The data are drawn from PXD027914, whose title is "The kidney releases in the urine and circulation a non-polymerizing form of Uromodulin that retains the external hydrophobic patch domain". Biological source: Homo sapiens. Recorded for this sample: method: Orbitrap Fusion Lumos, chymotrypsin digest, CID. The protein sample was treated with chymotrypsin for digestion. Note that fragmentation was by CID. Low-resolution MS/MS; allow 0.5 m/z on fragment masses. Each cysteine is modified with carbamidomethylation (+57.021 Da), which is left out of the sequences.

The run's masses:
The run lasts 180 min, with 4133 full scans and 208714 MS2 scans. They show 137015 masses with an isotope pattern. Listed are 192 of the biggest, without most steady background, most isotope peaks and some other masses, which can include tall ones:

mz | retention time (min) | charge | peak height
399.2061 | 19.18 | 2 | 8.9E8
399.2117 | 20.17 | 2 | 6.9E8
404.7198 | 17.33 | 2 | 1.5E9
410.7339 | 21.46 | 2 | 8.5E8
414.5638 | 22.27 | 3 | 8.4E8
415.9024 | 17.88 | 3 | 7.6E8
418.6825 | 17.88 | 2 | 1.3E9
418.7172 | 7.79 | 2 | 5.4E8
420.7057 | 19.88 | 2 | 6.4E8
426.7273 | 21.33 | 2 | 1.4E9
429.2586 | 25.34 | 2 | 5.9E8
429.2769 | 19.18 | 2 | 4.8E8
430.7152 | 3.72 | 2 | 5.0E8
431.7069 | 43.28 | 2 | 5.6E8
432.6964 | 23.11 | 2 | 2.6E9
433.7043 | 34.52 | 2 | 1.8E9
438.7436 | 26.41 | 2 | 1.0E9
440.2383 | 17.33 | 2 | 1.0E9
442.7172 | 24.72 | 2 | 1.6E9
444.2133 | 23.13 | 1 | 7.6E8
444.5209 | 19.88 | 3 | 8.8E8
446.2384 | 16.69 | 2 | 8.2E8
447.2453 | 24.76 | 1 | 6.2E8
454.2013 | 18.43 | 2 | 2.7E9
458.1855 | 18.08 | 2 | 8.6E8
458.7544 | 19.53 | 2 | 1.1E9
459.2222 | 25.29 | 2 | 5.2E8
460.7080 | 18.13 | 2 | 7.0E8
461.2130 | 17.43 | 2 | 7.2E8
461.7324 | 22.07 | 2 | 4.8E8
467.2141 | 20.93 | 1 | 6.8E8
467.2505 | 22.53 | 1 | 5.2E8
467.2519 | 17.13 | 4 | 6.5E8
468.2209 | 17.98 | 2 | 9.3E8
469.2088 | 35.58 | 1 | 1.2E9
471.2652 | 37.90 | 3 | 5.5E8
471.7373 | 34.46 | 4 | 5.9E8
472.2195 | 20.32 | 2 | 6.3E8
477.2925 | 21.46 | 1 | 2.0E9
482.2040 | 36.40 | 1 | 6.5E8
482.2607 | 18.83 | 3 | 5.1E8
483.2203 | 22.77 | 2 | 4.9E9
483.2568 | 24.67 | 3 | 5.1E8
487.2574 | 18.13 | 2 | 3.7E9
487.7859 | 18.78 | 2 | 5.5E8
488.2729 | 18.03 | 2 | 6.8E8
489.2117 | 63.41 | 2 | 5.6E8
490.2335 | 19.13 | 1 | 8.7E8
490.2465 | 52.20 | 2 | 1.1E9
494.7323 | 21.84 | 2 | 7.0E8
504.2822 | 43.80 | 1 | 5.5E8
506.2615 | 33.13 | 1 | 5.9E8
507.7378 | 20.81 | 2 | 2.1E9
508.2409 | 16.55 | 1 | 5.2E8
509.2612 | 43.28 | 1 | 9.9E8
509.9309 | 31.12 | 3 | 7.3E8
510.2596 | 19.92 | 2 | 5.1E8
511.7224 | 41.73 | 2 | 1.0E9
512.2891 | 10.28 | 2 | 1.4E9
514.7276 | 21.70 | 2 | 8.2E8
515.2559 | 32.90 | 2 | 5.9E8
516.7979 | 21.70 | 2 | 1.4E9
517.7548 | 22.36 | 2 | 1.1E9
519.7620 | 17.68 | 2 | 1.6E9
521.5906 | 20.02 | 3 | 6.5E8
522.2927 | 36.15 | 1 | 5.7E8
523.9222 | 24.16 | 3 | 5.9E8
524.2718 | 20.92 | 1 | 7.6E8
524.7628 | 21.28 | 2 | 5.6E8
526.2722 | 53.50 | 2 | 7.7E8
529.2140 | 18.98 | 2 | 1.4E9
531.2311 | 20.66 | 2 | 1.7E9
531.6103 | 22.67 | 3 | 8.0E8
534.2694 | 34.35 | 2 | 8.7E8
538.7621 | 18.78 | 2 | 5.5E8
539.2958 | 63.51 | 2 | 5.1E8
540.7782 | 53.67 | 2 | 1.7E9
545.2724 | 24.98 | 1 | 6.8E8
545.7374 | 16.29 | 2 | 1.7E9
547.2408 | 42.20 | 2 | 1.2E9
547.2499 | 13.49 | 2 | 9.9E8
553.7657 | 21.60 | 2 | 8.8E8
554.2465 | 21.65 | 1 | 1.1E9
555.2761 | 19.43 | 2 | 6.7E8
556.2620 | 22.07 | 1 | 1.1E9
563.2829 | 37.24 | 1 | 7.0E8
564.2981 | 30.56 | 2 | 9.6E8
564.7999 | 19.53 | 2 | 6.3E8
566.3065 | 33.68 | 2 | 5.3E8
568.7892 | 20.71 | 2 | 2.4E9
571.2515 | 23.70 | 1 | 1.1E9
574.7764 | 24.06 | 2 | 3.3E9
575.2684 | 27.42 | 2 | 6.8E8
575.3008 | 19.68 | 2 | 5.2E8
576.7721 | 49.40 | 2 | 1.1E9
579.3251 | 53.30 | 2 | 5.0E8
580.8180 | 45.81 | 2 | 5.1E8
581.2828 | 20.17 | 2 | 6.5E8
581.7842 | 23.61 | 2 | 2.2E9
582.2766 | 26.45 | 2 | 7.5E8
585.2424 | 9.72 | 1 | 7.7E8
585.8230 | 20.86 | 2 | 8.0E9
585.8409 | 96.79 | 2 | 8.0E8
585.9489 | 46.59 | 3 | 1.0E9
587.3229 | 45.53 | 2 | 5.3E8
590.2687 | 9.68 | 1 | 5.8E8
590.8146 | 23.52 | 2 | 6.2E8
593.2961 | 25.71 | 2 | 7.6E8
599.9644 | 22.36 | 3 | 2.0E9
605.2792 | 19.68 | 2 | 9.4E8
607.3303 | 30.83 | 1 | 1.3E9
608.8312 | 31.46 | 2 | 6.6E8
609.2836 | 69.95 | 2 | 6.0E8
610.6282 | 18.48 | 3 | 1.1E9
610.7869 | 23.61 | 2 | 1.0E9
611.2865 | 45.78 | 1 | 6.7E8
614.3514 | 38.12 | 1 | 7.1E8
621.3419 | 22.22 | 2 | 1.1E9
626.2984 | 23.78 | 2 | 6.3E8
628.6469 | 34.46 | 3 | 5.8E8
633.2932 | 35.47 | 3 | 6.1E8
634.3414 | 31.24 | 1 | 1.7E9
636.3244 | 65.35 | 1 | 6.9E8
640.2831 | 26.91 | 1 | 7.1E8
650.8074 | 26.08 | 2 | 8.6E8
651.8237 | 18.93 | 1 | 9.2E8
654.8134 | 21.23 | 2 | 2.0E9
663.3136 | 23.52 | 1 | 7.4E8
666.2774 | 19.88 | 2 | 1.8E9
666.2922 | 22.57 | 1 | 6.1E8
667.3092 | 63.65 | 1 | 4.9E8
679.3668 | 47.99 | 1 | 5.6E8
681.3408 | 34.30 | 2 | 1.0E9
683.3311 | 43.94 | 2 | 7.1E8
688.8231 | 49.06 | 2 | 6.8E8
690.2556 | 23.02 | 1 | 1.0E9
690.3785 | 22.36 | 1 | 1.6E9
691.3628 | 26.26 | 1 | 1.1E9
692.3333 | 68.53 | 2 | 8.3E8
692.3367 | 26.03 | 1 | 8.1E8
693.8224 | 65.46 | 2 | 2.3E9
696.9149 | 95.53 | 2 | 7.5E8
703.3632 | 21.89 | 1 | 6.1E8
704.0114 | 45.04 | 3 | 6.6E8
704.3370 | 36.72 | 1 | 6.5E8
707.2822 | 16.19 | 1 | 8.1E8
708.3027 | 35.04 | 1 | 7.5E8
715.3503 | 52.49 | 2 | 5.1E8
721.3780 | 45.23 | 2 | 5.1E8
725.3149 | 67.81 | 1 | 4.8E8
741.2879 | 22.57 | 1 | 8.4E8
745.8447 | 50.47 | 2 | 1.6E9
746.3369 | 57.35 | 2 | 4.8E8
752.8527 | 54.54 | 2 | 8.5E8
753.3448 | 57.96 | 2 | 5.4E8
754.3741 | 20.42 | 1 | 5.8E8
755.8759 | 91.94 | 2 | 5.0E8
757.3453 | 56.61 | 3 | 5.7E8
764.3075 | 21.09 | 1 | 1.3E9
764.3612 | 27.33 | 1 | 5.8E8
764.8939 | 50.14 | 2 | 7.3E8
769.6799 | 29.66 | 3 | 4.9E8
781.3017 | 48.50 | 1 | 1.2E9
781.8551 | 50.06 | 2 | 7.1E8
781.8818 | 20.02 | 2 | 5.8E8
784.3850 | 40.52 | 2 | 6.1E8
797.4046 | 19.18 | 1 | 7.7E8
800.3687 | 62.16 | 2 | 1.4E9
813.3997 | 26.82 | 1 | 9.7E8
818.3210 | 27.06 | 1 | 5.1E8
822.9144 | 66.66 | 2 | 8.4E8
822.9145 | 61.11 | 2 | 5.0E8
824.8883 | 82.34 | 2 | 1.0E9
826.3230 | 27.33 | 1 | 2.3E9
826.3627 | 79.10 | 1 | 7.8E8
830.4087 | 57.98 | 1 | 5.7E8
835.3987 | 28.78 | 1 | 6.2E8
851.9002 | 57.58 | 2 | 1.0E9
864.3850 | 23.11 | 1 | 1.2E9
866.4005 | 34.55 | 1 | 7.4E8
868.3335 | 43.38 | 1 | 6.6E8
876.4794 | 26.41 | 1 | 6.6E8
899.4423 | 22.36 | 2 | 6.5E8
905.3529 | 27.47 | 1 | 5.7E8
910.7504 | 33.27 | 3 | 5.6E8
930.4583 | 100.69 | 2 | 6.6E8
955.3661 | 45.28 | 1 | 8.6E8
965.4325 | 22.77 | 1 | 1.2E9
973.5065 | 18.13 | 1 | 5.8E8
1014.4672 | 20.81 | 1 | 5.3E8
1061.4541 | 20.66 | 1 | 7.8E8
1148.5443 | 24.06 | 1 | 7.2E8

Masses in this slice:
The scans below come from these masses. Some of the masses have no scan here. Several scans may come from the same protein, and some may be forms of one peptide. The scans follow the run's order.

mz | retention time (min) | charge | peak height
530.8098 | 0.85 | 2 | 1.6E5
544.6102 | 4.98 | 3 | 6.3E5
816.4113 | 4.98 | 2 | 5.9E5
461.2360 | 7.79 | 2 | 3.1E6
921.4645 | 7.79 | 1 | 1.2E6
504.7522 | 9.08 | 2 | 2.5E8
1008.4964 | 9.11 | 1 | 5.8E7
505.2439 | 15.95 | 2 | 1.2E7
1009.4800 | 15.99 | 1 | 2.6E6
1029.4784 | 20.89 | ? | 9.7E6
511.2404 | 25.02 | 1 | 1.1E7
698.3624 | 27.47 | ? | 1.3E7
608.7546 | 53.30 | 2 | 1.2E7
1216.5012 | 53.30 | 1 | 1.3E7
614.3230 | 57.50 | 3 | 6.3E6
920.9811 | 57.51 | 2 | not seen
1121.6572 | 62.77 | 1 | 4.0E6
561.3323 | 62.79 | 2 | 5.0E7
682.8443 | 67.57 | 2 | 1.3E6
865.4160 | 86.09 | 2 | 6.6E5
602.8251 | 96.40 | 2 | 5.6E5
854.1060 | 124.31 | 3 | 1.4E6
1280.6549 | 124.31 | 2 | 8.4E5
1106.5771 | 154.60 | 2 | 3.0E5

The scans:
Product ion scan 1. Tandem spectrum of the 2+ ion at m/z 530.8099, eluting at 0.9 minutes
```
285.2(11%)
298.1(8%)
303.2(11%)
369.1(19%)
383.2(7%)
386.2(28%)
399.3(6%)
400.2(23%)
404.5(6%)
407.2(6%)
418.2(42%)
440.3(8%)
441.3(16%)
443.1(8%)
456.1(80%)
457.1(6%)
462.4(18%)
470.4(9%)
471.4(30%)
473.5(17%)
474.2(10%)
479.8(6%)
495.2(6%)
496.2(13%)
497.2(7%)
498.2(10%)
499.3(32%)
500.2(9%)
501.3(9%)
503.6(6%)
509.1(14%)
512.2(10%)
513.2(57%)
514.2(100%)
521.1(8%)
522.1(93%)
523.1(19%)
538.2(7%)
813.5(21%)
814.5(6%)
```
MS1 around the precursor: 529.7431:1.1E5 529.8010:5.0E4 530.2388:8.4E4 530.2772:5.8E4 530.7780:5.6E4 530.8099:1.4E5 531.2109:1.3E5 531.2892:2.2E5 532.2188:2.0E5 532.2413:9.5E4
First choice: KRDAQTIKT
Assignment confidence: 98%
Runners-up: none
Source protein: Prominin-1 (PROM1, O43490)
Assigned peaks: parent-H2O++ (522.1), b4 or b8++ (471.4), b3 (400.2), b7 (813.5), y4 (462.4), b2 (285.2), b3-NH3 (383.2), b7 iso1 (814.5)

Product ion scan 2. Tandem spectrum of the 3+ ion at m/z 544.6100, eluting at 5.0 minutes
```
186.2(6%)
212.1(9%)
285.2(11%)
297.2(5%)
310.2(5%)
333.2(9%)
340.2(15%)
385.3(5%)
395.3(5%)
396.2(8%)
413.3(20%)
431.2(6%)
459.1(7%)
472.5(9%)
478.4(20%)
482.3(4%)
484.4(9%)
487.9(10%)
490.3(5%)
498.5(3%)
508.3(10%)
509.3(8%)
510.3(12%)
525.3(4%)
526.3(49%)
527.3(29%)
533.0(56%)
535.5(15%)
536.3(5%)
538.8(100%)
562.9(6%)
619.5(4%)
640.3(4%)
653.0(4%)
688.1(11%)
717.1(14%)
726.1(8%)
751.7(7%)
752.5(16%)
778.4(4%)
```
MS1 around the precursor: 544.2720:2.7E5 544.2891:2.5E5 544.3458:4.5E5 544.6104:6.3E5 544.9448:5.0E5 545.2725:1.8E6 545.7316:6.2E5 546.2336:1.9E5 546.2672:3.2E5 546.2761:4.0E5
First choice: EQHIKNNKDTNKY
Assignment confidence: 99%
Runners-up: none
Source protein: Protein FAM3C (FAM3C, Q92520)
Assigned peaks: parent-H2O+++ (538.8), y10+++ (413.3), b12-H2O++ (717.1), y11++ (688.1), b4 (508.3), b8-H2O++ (487.9), y8+++ (333.2), b12+++ (484.4), b12++ (726.1), y9++ (562.9), b3 (395.3), y2 (310.2), y5 (640.3), y4 (525.3)

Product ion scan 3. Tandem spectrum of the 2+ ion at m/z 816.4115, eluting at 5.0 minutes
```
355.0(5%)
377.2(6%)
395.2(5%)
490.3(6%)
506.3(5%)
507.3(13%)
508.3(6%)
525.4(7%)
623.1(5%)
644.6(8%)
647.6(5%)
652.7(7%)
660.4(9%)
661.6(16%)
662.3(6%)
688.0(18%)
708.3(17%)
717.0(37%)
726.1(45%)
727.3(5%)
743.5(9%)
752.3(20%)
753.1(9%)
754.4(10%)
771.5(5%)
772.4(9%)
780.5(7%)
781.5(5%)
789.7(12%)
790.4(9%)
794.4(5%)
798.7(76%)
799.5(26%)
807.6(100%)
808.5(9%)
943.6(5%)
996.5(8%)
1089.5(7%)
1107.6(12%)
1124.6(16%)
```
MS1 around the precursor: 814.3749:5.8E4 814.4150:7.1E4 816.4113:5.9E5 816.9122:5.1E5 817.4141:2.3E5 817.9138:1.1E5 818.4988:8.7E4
The same neutral mass as scan 2, at another charge and at about the same time. The peaks in common include that scan's b3, b12++, y4 and y11++.
First choice: EQHIKNNKDTNKY
Assignment confidence: 99%
Runners-up: none
Source protein: Protein FAM3C (FAM3C, Q92520)
Assigned peaks: parent-H2O++ (807.6), b12++ (726.1), b12-H2O++ (717.0), y12++ (752.3), y11++ (688.0), y9 (1124.6), y4-H2O (507.3), b9 (1107.6), y8 (996.5), y4 (525.4), b9-H2O (1089.5), b3-H2O (377.2), b4-H2O (490.3), b3 (395.2)

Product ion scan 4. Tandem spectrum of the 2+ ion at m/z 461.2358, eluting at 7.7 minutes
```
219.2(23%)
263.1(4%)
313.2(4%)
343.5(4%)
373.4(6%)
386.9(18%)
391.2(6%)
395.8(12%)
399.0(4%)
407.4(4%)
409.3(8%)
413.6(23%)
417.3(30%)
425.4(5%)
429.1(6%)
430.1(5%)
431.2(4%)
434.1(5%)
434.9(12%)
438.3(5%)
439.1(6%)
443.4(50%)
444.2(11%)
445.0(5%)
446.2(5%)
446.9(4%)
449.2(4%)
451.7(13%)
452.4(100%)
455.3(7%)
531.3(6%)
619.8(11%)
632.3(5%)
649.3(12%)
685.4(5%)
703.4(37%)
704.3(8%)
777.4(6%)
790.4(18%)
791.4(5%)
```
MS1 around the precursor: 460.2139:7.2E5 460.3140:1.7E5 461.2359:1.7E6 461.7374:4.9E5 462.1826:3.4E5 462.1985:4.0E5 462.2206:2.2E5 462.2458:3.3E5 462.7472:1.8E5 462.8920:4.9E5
First choice: GSKSGNTASL
Assignment confidence: 99%
Runners-up: none
Source protein: Immunoglobulin lambda-1 light chain (P0DOX8) (or a close relative)
Assigned peaks: parent-H2O++ (452.4), b8 (703.4), b5 (417.3), y2 (219.2), b9 (790.4), b9++ (395.8), y7 (649.3), b8 iso1 (704.3), y4 (391.2), b6 (531.3), y8 (777.4), b8-H2O (685.4), b9 iso1 (791.4)

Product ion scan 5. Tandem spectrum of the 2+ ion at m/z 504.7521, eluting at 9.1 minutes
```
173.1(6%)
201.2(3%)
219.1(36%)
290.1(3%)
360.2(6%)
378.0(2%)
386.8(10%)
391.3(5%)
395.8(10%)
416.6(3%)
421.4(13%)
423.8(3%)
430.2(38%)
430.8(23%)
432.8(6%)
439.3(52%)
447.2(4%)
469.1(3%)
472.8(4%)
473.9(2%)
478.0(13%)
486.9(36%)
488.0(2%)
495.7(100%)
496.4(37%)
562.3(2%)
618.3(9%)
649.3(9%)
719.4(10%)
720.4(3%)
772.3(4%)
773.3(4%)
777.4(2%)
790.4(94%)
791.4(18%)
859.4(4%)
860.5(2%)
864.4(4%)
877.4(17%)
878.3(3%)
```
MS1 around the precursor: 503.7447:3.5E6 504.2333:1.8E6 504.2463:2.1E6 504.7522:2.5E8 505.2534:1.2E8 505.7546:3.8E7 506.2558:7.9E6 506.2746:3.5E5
Compared with scan 4, the neutral mass is about 87.03 Da heavier. Shared peaks include scan 4's y2, y4, y7 and y8. Shifted by that mass, divided by the ion's charge: scan 4's b6 to 618.3 (b7 here), b8 to 790.4 (b9 here), b9 to 877.4 (b10 here), b9++ to 439.3 (b10++ here).
First choice: SGSKSGNTASL
Assignment confidence: 99%
Runners-up: none
Source protein: Immunoglobulin lambda-1 light chain (P0DOX8) (or a close relative)
Assigned peaks: parent-H2O++ (495.7), b9 (790.4), b10++ (439.3), b5-NH3 or b10-H2O++ (430.2), y2 (219.1), b9 iso1 (791.4), b10 (877.4), b9-H2O++ (386.8), b9++ (395.8), b8 (719.4), y7 (649.3), b7 (618.3), y9++ (432.8), b4 (360.2), y4 (391.3), b10-H2O (859.4), b9-NH3 (773.3), y9 (864.4), b5 (447.2), b9-H2O (772.3), b10 iso1 (878.3), y3 (290.1), y2-H2O (201.2), b8 iso1 (720.4), y6 (562.3), y8 (777.4)

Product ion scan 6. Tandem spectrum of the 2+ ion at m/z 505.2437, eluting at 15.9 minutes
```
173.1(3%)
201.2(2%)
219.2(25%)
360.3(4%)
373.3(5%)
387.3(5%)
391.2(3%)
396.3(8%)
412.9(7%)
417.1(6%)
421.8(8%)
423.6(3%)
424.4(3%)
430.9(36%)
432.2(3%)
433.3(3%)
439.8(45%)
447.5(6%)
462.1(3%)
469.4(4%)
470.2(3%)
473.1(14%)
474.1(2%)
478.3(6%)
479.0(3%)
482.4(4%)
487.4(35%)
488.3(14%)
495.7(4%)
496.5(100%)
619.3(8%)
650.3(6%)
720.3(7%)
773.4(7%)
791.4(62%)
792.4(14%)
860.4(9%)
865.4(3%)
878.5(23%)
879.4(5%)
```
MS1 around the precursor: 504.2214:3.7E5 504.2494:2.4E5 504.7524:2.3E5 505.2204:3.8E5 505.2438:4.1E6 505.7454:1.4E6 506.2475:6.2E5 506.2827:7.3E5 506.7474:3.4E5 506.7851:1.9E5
Against scan 5, the neutral mass is about 0.98 Da heavier. Shared peaks include that scan's b4, y2 and y4.
First choice: SGSKSGN(+0.98)TASL
Assignment confidence: 98%
Runners-up: none
Source protein: Immunoglobulin lambda-1 light chain (P0DOX8) (or a close relative)
Assigned peaks: parent-H2O++ (496.5), b9 (791.4), b10++ (439.8), b10-H2O++ (430.9), y2 (219.2), b10 (878.5), b9 iso1 (792.4), b10-H2O (860.4), b7 (619.3), b8 (720.3), b9-H2O (773.4), y7 (650.3), y4-H2O (373.3), b10 iso1 (879.4), b4 (360.3), y4 (391.2), y9++ (433.3), y9 (865.4), y2-H2O (201.2)

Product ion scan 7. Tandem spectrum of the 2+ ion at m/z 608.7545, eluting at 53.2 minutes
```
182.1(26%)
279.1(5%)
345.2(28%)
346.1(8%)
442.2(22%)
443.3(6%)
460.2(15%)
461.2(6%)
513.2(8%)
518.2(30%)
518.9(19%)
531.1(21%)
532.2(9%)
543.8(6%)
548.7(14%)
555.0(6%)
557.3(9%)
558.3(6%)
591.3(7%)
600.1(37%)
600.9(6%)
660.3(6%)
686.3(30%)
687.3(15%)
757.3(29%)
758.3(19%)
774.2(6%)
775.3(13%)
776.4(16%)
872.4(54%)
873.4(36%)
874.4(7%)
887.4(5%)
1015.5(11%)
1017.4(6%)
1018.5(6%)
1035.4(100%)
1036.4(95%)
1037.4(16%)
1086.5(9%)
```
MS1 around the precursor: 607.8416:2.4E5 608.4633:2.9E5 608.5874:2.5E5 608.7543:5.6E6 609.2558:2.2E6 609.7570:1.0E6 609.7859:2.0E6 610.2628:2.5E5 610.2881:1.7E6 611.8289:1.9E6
First choice: LQAEDEADYY
Assignment confidence: 99%
Runners-up: none
Source protein: Immunoglobulin lambda-1 light chain (P0DOX8) (or a close relative)
Assigned peaks: b9 (1035.4), b8 (872.4), parent-H2O++ (600.1), b8 iso1 (873.4), b6 (686.3), b7 (757.3), y2 (345.2), y1 (182.1), b4 (442.2), y4 (531.1), y3 (460.2), b6 iso1 (687.3), y6 (775.3), b5 (557.3), y4 iso1 (532.2), y4-H2O (513.2), y5 (660.3), b4 iso1 (443.3), b9-NH3 (1018.5), b9-H2O (1017.4), y3 iso1 (461.2)

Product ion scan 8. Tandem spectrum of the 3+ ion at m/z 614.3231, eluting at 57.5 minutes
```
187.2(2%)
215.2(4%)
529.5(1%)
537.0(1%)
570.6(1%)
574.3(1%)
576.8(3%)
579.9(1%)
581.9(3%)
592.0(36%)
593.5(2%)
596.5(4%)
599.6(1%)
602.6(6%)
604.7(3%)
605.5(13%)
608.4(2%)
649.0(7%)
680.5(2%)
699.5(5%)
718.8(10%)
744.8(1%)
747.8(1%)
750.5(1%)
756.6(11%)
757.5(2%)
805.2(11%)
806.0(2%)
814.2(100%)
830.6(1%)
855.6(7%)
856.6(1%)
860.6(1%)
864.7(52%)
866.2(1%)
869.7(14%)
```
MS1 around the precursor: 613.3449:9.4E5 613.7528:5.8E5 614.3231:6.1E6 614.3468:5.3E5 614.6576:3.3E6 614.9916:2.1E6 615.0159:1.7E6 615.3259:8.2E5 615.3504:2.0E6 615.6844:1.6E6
First choice: ITN(+0.98)NTSSVIIEETKKY
Assignment confidence: 50%
Runners-up: ITNN(+0.98)TSSVIIEETKKY (confidence 40%)
Source protein: Prominin-1 (PROM1, O43490)
Assigned peaks (top candidate): y14++ (814.2), y15++ (864.7), y10++ (605.5), y14-H2O++ or y14-NH3++ (805.2), y13++ (756.6), y15-H2O++ (855.6), y11++ (649.0), y12++ (699.5), y10-H2O++ (596.5), b2 (215.2), y15+++ (576.8)

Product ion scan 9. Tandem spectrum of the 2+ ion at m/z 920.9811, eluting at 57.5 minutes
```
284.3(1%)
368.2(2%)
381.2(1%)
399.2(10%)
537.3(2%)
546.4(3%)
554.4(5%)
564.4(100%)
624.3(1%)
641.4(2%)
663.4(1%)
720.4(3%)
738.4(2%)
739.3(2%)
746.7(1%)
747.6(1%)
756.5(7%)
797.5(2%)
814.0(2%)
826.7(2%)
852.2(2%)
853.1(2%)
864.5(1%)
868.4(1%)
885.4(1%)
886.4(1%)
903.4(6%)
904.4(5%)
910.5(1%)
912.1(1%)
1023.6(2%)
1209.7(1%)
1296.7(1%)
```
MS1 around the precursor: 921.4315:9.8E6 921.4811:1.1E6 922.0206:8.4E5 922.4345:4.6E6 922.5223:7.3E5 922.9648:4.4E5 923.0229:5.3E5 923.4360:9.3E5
First choice: ITN(+0.98)NTSSVIIEETKKY
Assignment confidence: 75%
Runners-up: ITNN(+0.98)TSSVIIEETKKY (confidence 15%)
Source protein: Prominin-1 (PROM1, O43490)
Assigned peaks (top candidate): y13++ (756.5), a9 (903.4), y8 (1023.6), y6 (797.5), y7 (910.5)

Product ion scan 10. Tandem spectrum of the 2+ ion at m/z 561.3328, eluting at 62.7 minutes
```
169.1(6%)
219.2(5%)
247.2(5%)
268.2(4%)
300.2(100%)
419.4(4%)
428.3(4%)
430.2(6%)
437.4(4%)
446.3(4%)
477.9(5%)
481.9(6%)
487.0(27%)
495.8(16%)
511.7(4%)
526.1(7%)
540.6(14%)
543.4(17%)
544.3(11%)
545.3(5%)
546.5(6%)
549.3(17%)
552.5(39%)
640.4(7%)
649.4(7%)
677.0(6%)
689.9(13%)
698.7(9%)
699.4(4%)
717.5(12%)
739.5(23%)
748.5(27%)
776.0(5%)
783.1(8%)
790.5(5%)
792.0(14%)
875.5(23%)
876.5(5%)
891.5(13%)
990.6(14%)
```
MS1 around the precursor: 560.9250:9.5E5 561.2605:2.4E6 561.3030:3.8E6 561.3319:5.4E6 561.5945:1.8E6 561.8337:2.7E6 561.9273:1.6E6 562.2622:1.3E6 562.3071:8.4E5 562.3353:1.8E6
First choice: VFGTGTKVTVL
Assignment confidence: 99%
Runners-up: none
Source protein: Immunoglobulin lambda-1 light chain (P0DOX8) (or a close relative)
Assigned peaks: parent-H2O++ (552.5), y9 (875.5), b10++ (495.8), b10 (990.6), b9 (891.5), y7 (717.5), b2 (247.2), b8 (790.5), a2 (219.2), y9 iso1 (876.5), y7-H2O (699.4), y10++ (511.7)

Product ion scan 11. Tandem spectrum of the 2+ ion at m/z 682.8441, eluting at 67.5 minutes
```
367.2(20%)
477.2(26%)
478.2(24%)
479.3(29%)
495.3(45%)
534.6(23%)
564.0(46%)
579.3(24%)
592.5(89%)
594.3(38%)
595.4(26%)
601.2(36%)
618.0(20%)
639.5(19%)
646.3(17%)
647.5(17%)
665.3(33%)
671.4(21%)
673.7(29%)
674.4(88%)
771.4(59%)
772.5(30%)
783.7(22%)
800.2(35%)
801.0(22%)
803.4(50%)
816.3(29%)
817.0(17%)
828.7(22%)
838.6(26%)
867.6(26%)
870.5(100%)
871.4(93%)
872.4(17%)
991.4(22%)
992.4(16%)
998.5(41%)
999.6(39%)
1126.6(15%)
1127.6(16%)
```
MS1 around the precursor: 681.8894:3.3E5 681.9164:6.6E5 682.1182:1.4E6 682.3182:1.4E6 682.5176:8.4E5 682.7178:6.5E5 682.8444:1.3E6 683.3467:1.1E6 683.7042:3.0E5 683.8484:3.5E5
First choice: RTDLDGLVQQGY
Assignment confidence: 99%
Runners-up: none
Source protein: Prominin-1 (PROM1, O43490)
Assigned peaks: b8 (870.5), b11++ (592.5), b7 (771.4), b10++ (564.0), y4 (495.3), b9 (998.5), y5 (594.3), b5 (601.2), b7 iso1 (772.5), parent-H2O++ (673.7), y4-H2O (477.2), y3 (367.2), b10 (1126.6)

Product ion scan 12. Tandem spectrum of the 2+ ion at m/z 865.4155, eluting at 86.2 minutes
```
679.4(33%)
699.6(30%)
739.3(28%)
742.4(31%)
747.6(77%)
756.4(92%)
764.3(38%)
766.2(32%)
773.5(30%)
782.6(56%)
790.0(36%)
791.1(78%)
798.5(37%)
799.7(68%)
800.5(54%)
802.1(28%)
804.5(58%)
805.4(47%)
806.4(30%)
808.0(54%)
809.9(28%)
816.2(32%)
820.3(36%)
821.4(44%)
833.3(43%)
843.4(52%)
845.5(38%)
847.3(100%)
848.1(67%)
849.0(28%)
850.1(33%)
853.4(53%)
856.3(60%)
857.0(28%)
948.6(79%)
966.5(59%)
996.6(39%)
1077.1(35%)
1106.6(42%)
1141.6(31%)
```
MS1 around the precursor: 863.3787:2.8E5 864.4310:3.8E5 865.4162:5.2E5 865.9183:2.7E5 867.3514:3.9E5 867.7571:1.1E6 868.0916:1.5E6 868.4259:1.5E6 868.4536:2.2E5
First choice: NINEHTGSISSELESL
Assignment confidence: 80%
Runners-up: none
Source protein: Prominin-1 (PROM1, O43490), if the peptide is right
Assigned peaks: parent-H2O++ (856.3), b9 (966.5), b8 (853.4), y7 (764.3), b7 (766.2)

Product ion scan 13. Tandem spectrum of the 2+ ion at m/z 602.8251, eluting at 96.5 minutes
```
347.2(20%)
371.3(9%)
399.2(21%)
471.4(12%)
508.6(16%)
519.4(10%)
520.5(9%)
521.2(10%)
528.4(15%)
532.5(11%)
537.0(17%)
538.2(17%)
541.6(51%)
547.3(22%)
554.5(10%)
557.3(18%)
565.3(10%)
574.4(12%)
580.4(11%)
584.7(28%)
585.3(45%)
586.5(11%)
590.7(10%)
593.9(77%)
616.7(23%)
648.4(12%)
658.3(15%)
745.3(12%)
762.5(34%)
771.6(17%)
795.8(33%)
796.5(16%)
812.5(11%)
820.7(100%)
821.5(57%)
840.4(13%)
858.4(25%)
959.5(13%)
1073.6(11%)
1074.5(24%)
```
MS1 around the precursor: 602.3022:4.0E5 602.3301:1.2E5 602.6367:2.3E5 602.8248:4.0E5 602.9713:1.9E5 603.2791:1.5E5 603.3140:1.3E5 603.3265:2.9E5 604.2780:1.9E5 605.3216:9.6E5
First choice: IADLGSTSITNL
Assignment confidence: 99%
Runners-up: none
Source protein: Protein FAM3C (FAM3C, Q92520)
Assigned peaks: parent-H2O++ (593.9), b9 (858.4), y11-NH3 (1074.5), y5 (547.3), y3 (347.2), b6 (557.3), b7 (658.3), b9-H2O (840.4), b10 (959.5), b8 (745.3), y6 (648.4), b11 (1073.6)

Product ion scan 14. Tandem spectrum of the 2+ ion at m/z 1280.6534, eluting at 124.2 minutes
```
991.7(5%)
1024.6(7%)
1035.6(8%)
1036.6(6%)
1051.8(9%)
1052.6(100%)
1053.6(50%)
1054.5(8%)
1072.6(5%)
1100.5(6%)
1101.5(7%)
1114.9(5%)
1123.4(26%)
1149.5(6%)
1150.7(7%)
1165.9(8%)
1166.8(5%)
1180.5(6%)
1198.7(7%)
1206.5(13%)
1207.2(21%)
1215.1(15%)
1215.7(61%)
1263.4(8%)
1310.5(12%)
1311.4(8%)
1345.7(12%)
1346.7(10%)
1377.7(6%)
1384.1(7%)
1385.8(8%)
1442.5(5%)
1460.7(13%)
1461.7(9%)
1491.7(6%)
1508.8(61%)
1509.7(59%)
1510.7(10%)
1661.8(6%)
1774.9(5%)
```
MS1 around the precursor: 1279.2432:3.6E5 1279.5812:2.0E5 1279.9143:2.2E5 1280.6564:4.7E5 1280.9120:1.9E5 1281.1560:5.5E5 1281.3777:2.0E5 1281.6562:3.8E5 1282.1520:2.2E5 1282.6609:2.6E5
First choice: NSNPELRQLPPVDAELDNVNNVL
Assignment confidence: 90%
Runners-up: none
Source protein: Prominin-1 (PROM1, O43490)
Assigned peaks: b9 (1052.6), y11 (1215.7), y14 (1508.8), y14 iso1 (1509.7), b9 iso1 (1053.6), y20++ (1123.4), b13 (1460.7), b12 (1345.7), b12 iso1 (1346.7), b13 iso1 (1461.7), b19++ (1051.8), b9-NH3 (1035.6), a9 (1024.6), y11-NH3 (1198.7), y14-NH3 (1491.7), y10 (1100.5), b10 (1149.5), b9-NH3 iso1 (1036.6)

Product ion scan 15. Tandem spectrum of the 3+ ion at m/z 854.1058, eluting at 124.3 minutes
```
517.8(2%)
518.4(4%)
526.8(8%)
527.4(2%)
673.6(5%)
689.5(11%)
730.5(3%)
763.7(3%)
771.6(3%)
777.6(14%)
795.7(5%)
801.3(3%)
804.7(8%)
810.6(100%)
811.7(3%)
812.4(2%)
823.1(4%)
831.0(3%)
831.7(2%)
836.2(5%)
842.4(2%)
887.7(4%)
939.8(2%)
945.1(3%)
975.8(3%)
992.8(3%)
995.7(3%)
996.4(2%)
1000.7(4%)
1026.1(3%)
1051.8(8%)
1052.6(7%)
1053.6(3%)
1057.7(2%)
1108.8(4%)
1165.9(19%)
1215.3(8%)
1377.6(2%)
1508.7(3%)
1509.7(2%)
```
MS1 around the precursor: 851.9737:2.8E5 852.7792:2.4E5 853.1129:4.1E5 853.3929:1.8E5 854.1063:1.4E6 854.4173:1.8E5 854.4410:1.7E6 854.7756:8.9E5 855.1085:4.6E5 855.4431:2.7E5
First choice: NSNPELRQLPPVDAELDNVNNVL
Assignment confidence: 99%
Runners-up: none
Source protein: Prominin-1 (PROM1, O43490)
Assigned peaks: b22+++ (810.6), b21++ (1165.9), b19++ (1051.8), b9++ (526.8), b12++ (673.6), b20++ (1108.8), b16++ (887.7), y14 (1508.7), b15++ (831.0), y14 iso1 (1509.7)

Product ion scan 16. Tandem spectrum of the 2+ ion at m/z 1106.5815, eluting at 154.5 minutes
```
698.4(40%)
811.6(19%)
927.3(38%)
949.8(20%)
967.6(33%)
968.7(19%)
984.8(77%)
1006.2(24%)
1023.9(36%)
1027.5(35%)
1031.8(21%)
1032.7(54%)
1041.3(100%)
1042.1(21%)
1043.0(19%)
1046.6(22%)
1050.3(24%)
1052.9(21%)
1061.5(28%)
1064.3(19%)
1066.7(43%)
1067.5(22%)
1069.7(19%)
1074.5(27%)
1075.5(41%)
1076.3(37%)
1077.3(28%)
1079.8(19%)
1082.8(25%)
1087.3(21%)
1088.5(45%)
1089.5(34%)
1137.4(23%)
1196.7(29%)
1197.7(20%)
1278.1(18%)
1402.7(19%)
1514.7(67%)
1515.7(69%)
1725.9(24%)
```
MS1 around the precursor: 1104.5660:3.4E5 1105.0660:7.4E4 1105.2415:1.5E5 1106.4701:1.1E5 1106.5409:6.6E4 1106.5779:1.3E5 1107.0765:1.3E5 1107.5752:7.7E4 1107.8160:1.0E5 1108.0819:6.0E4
First choice: NSIGSDIDN(+0.98)VTQRLPIQDIL
Assignment confidence: 70%
Runners-up: NSIGSDIDNVTQ(+0.98)RLPIQDIL (confidence 10%); N(+0.98)SIGSDIDNVTQRLPIQDIL (confidence 5%)
Source protein: Prominin-1 (PROM1, O43490)
Assigned peaks (top candidate): b19++ (1041.3), b18++ (984.8), b14 iso1 (1515.7), b14 (1514.7), y6 (698.4), b17++ (927.3), y8 (967.6), y10 (1196.7), y18++ (1006.2), y10 iso1 (1197.7), y7 (811.6), y8 iso1 (968.7)

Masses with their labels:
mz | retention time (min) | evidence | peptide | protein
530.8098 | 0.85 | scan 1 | KRDAQTIKT | PROM1
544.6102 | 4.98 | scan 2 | EQHIKNNKDTNKY | FAM3C
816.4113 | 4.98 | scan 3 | EQHIKNNKDTNKY | FAM3C
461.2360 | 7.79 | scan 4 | GSKSGNTASL | Immunoglobulin lambda-1 light chain (P0DOX8) (or a close relative)
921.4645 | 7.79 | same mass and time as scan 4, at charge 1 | GSKSGNTASL | Immunoglobulin lambda-1 light chain (P0DOX8) (or a close relative)
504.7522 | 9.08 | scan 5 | SGSKSGNTASL | Immunoglobulin lambda-1 light chain (P0DOX8) (or a close relative)
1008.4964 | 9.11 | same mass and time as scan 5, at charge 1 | SGSKSGNTASL | Immunoglobulin lambda-1 light chain (P0DOX8) (or a close relative)
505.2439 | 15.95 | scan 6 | SGSKSGN(+0.98)TASL | Immunoglobulin lambda-1 light chain (P0DOX8) (or a close relative)
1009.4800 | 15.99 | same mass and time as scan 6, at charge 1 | SGSKSGN(+0.98)TASL | Immunoglobulin lambda-1 light chain (P0DOX8) (or a close relative)
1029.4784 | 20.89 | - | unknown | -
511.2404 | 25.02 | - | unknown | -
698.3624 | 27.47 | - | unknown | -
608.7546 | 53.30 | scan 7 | LQAEDEADYY | Immunoglobulin lambda-1 light chain (P0DOX8) (or a close relative)
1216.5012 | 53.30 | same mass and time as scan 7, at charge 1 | LQAEDEADYY | Immunoglobulin lambda-1 light chain (P0DOX8) (or a close relative)
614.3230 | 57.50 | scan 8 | ITN(+0.98)NTSSVIIEETKKY (site uncertain) | PROM1
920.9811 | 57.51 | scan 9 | ITN(+0.98)NTSSVIIEETKKY (site uncertain) | PROM1
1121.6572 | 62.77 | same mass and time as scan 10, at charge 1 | VFGTGTKVTVL | Immunoglobulin lambda-1 light chain (P0DOX8) (or a close relative)
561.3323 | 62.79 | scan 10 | VFGTGTKVTVL | Immunoglobulin lambda-1 light chain (P0DOX8) (or a close relative)
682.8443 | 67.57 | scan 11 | RTDLDGLVQQGY | PROM1
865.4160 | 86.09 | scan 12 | NINEHTGSISSELESL (uncertain) | PROM1, if the peptide is right
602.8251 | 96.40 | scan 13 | IADLGSTSITNL | FAM3C
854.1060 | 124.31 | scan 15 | NSNPELRQLPPVDAELDNVNNVL | PROM1
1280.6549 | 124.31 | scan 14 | NSNPELRQLPPVDAELDNVNNVL | PROM1
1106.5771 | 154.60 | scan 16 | NSIGSDIDN(+0.98)VTQRLPIQDIL (site uncertain) | PROM1

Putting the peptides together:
- Scans 1, 8, 9, 11, 14, 15 and 16: 5 peptides of Prominin-1 (PROM1, O43490). These scans cover residues 327-361, 387-406, 671-679 and 727-742 of its 865 residues. Scan 12 may belong here too.
- Scans 2, 3 and 13: 2 peptides of Protein FAM3C (FAM3C, Q92520). These scans cover residues 165-176 and 197-209 of its 227 residues.
- Scans 4, 5, 6, 7 and 10: 4 peptides of Immunoglobulin lambda-1 light chain (P0DOX8). These scans cover residues 65-75, 80-89 and 100-110 of its 216 residues. Each could also come from a close relative.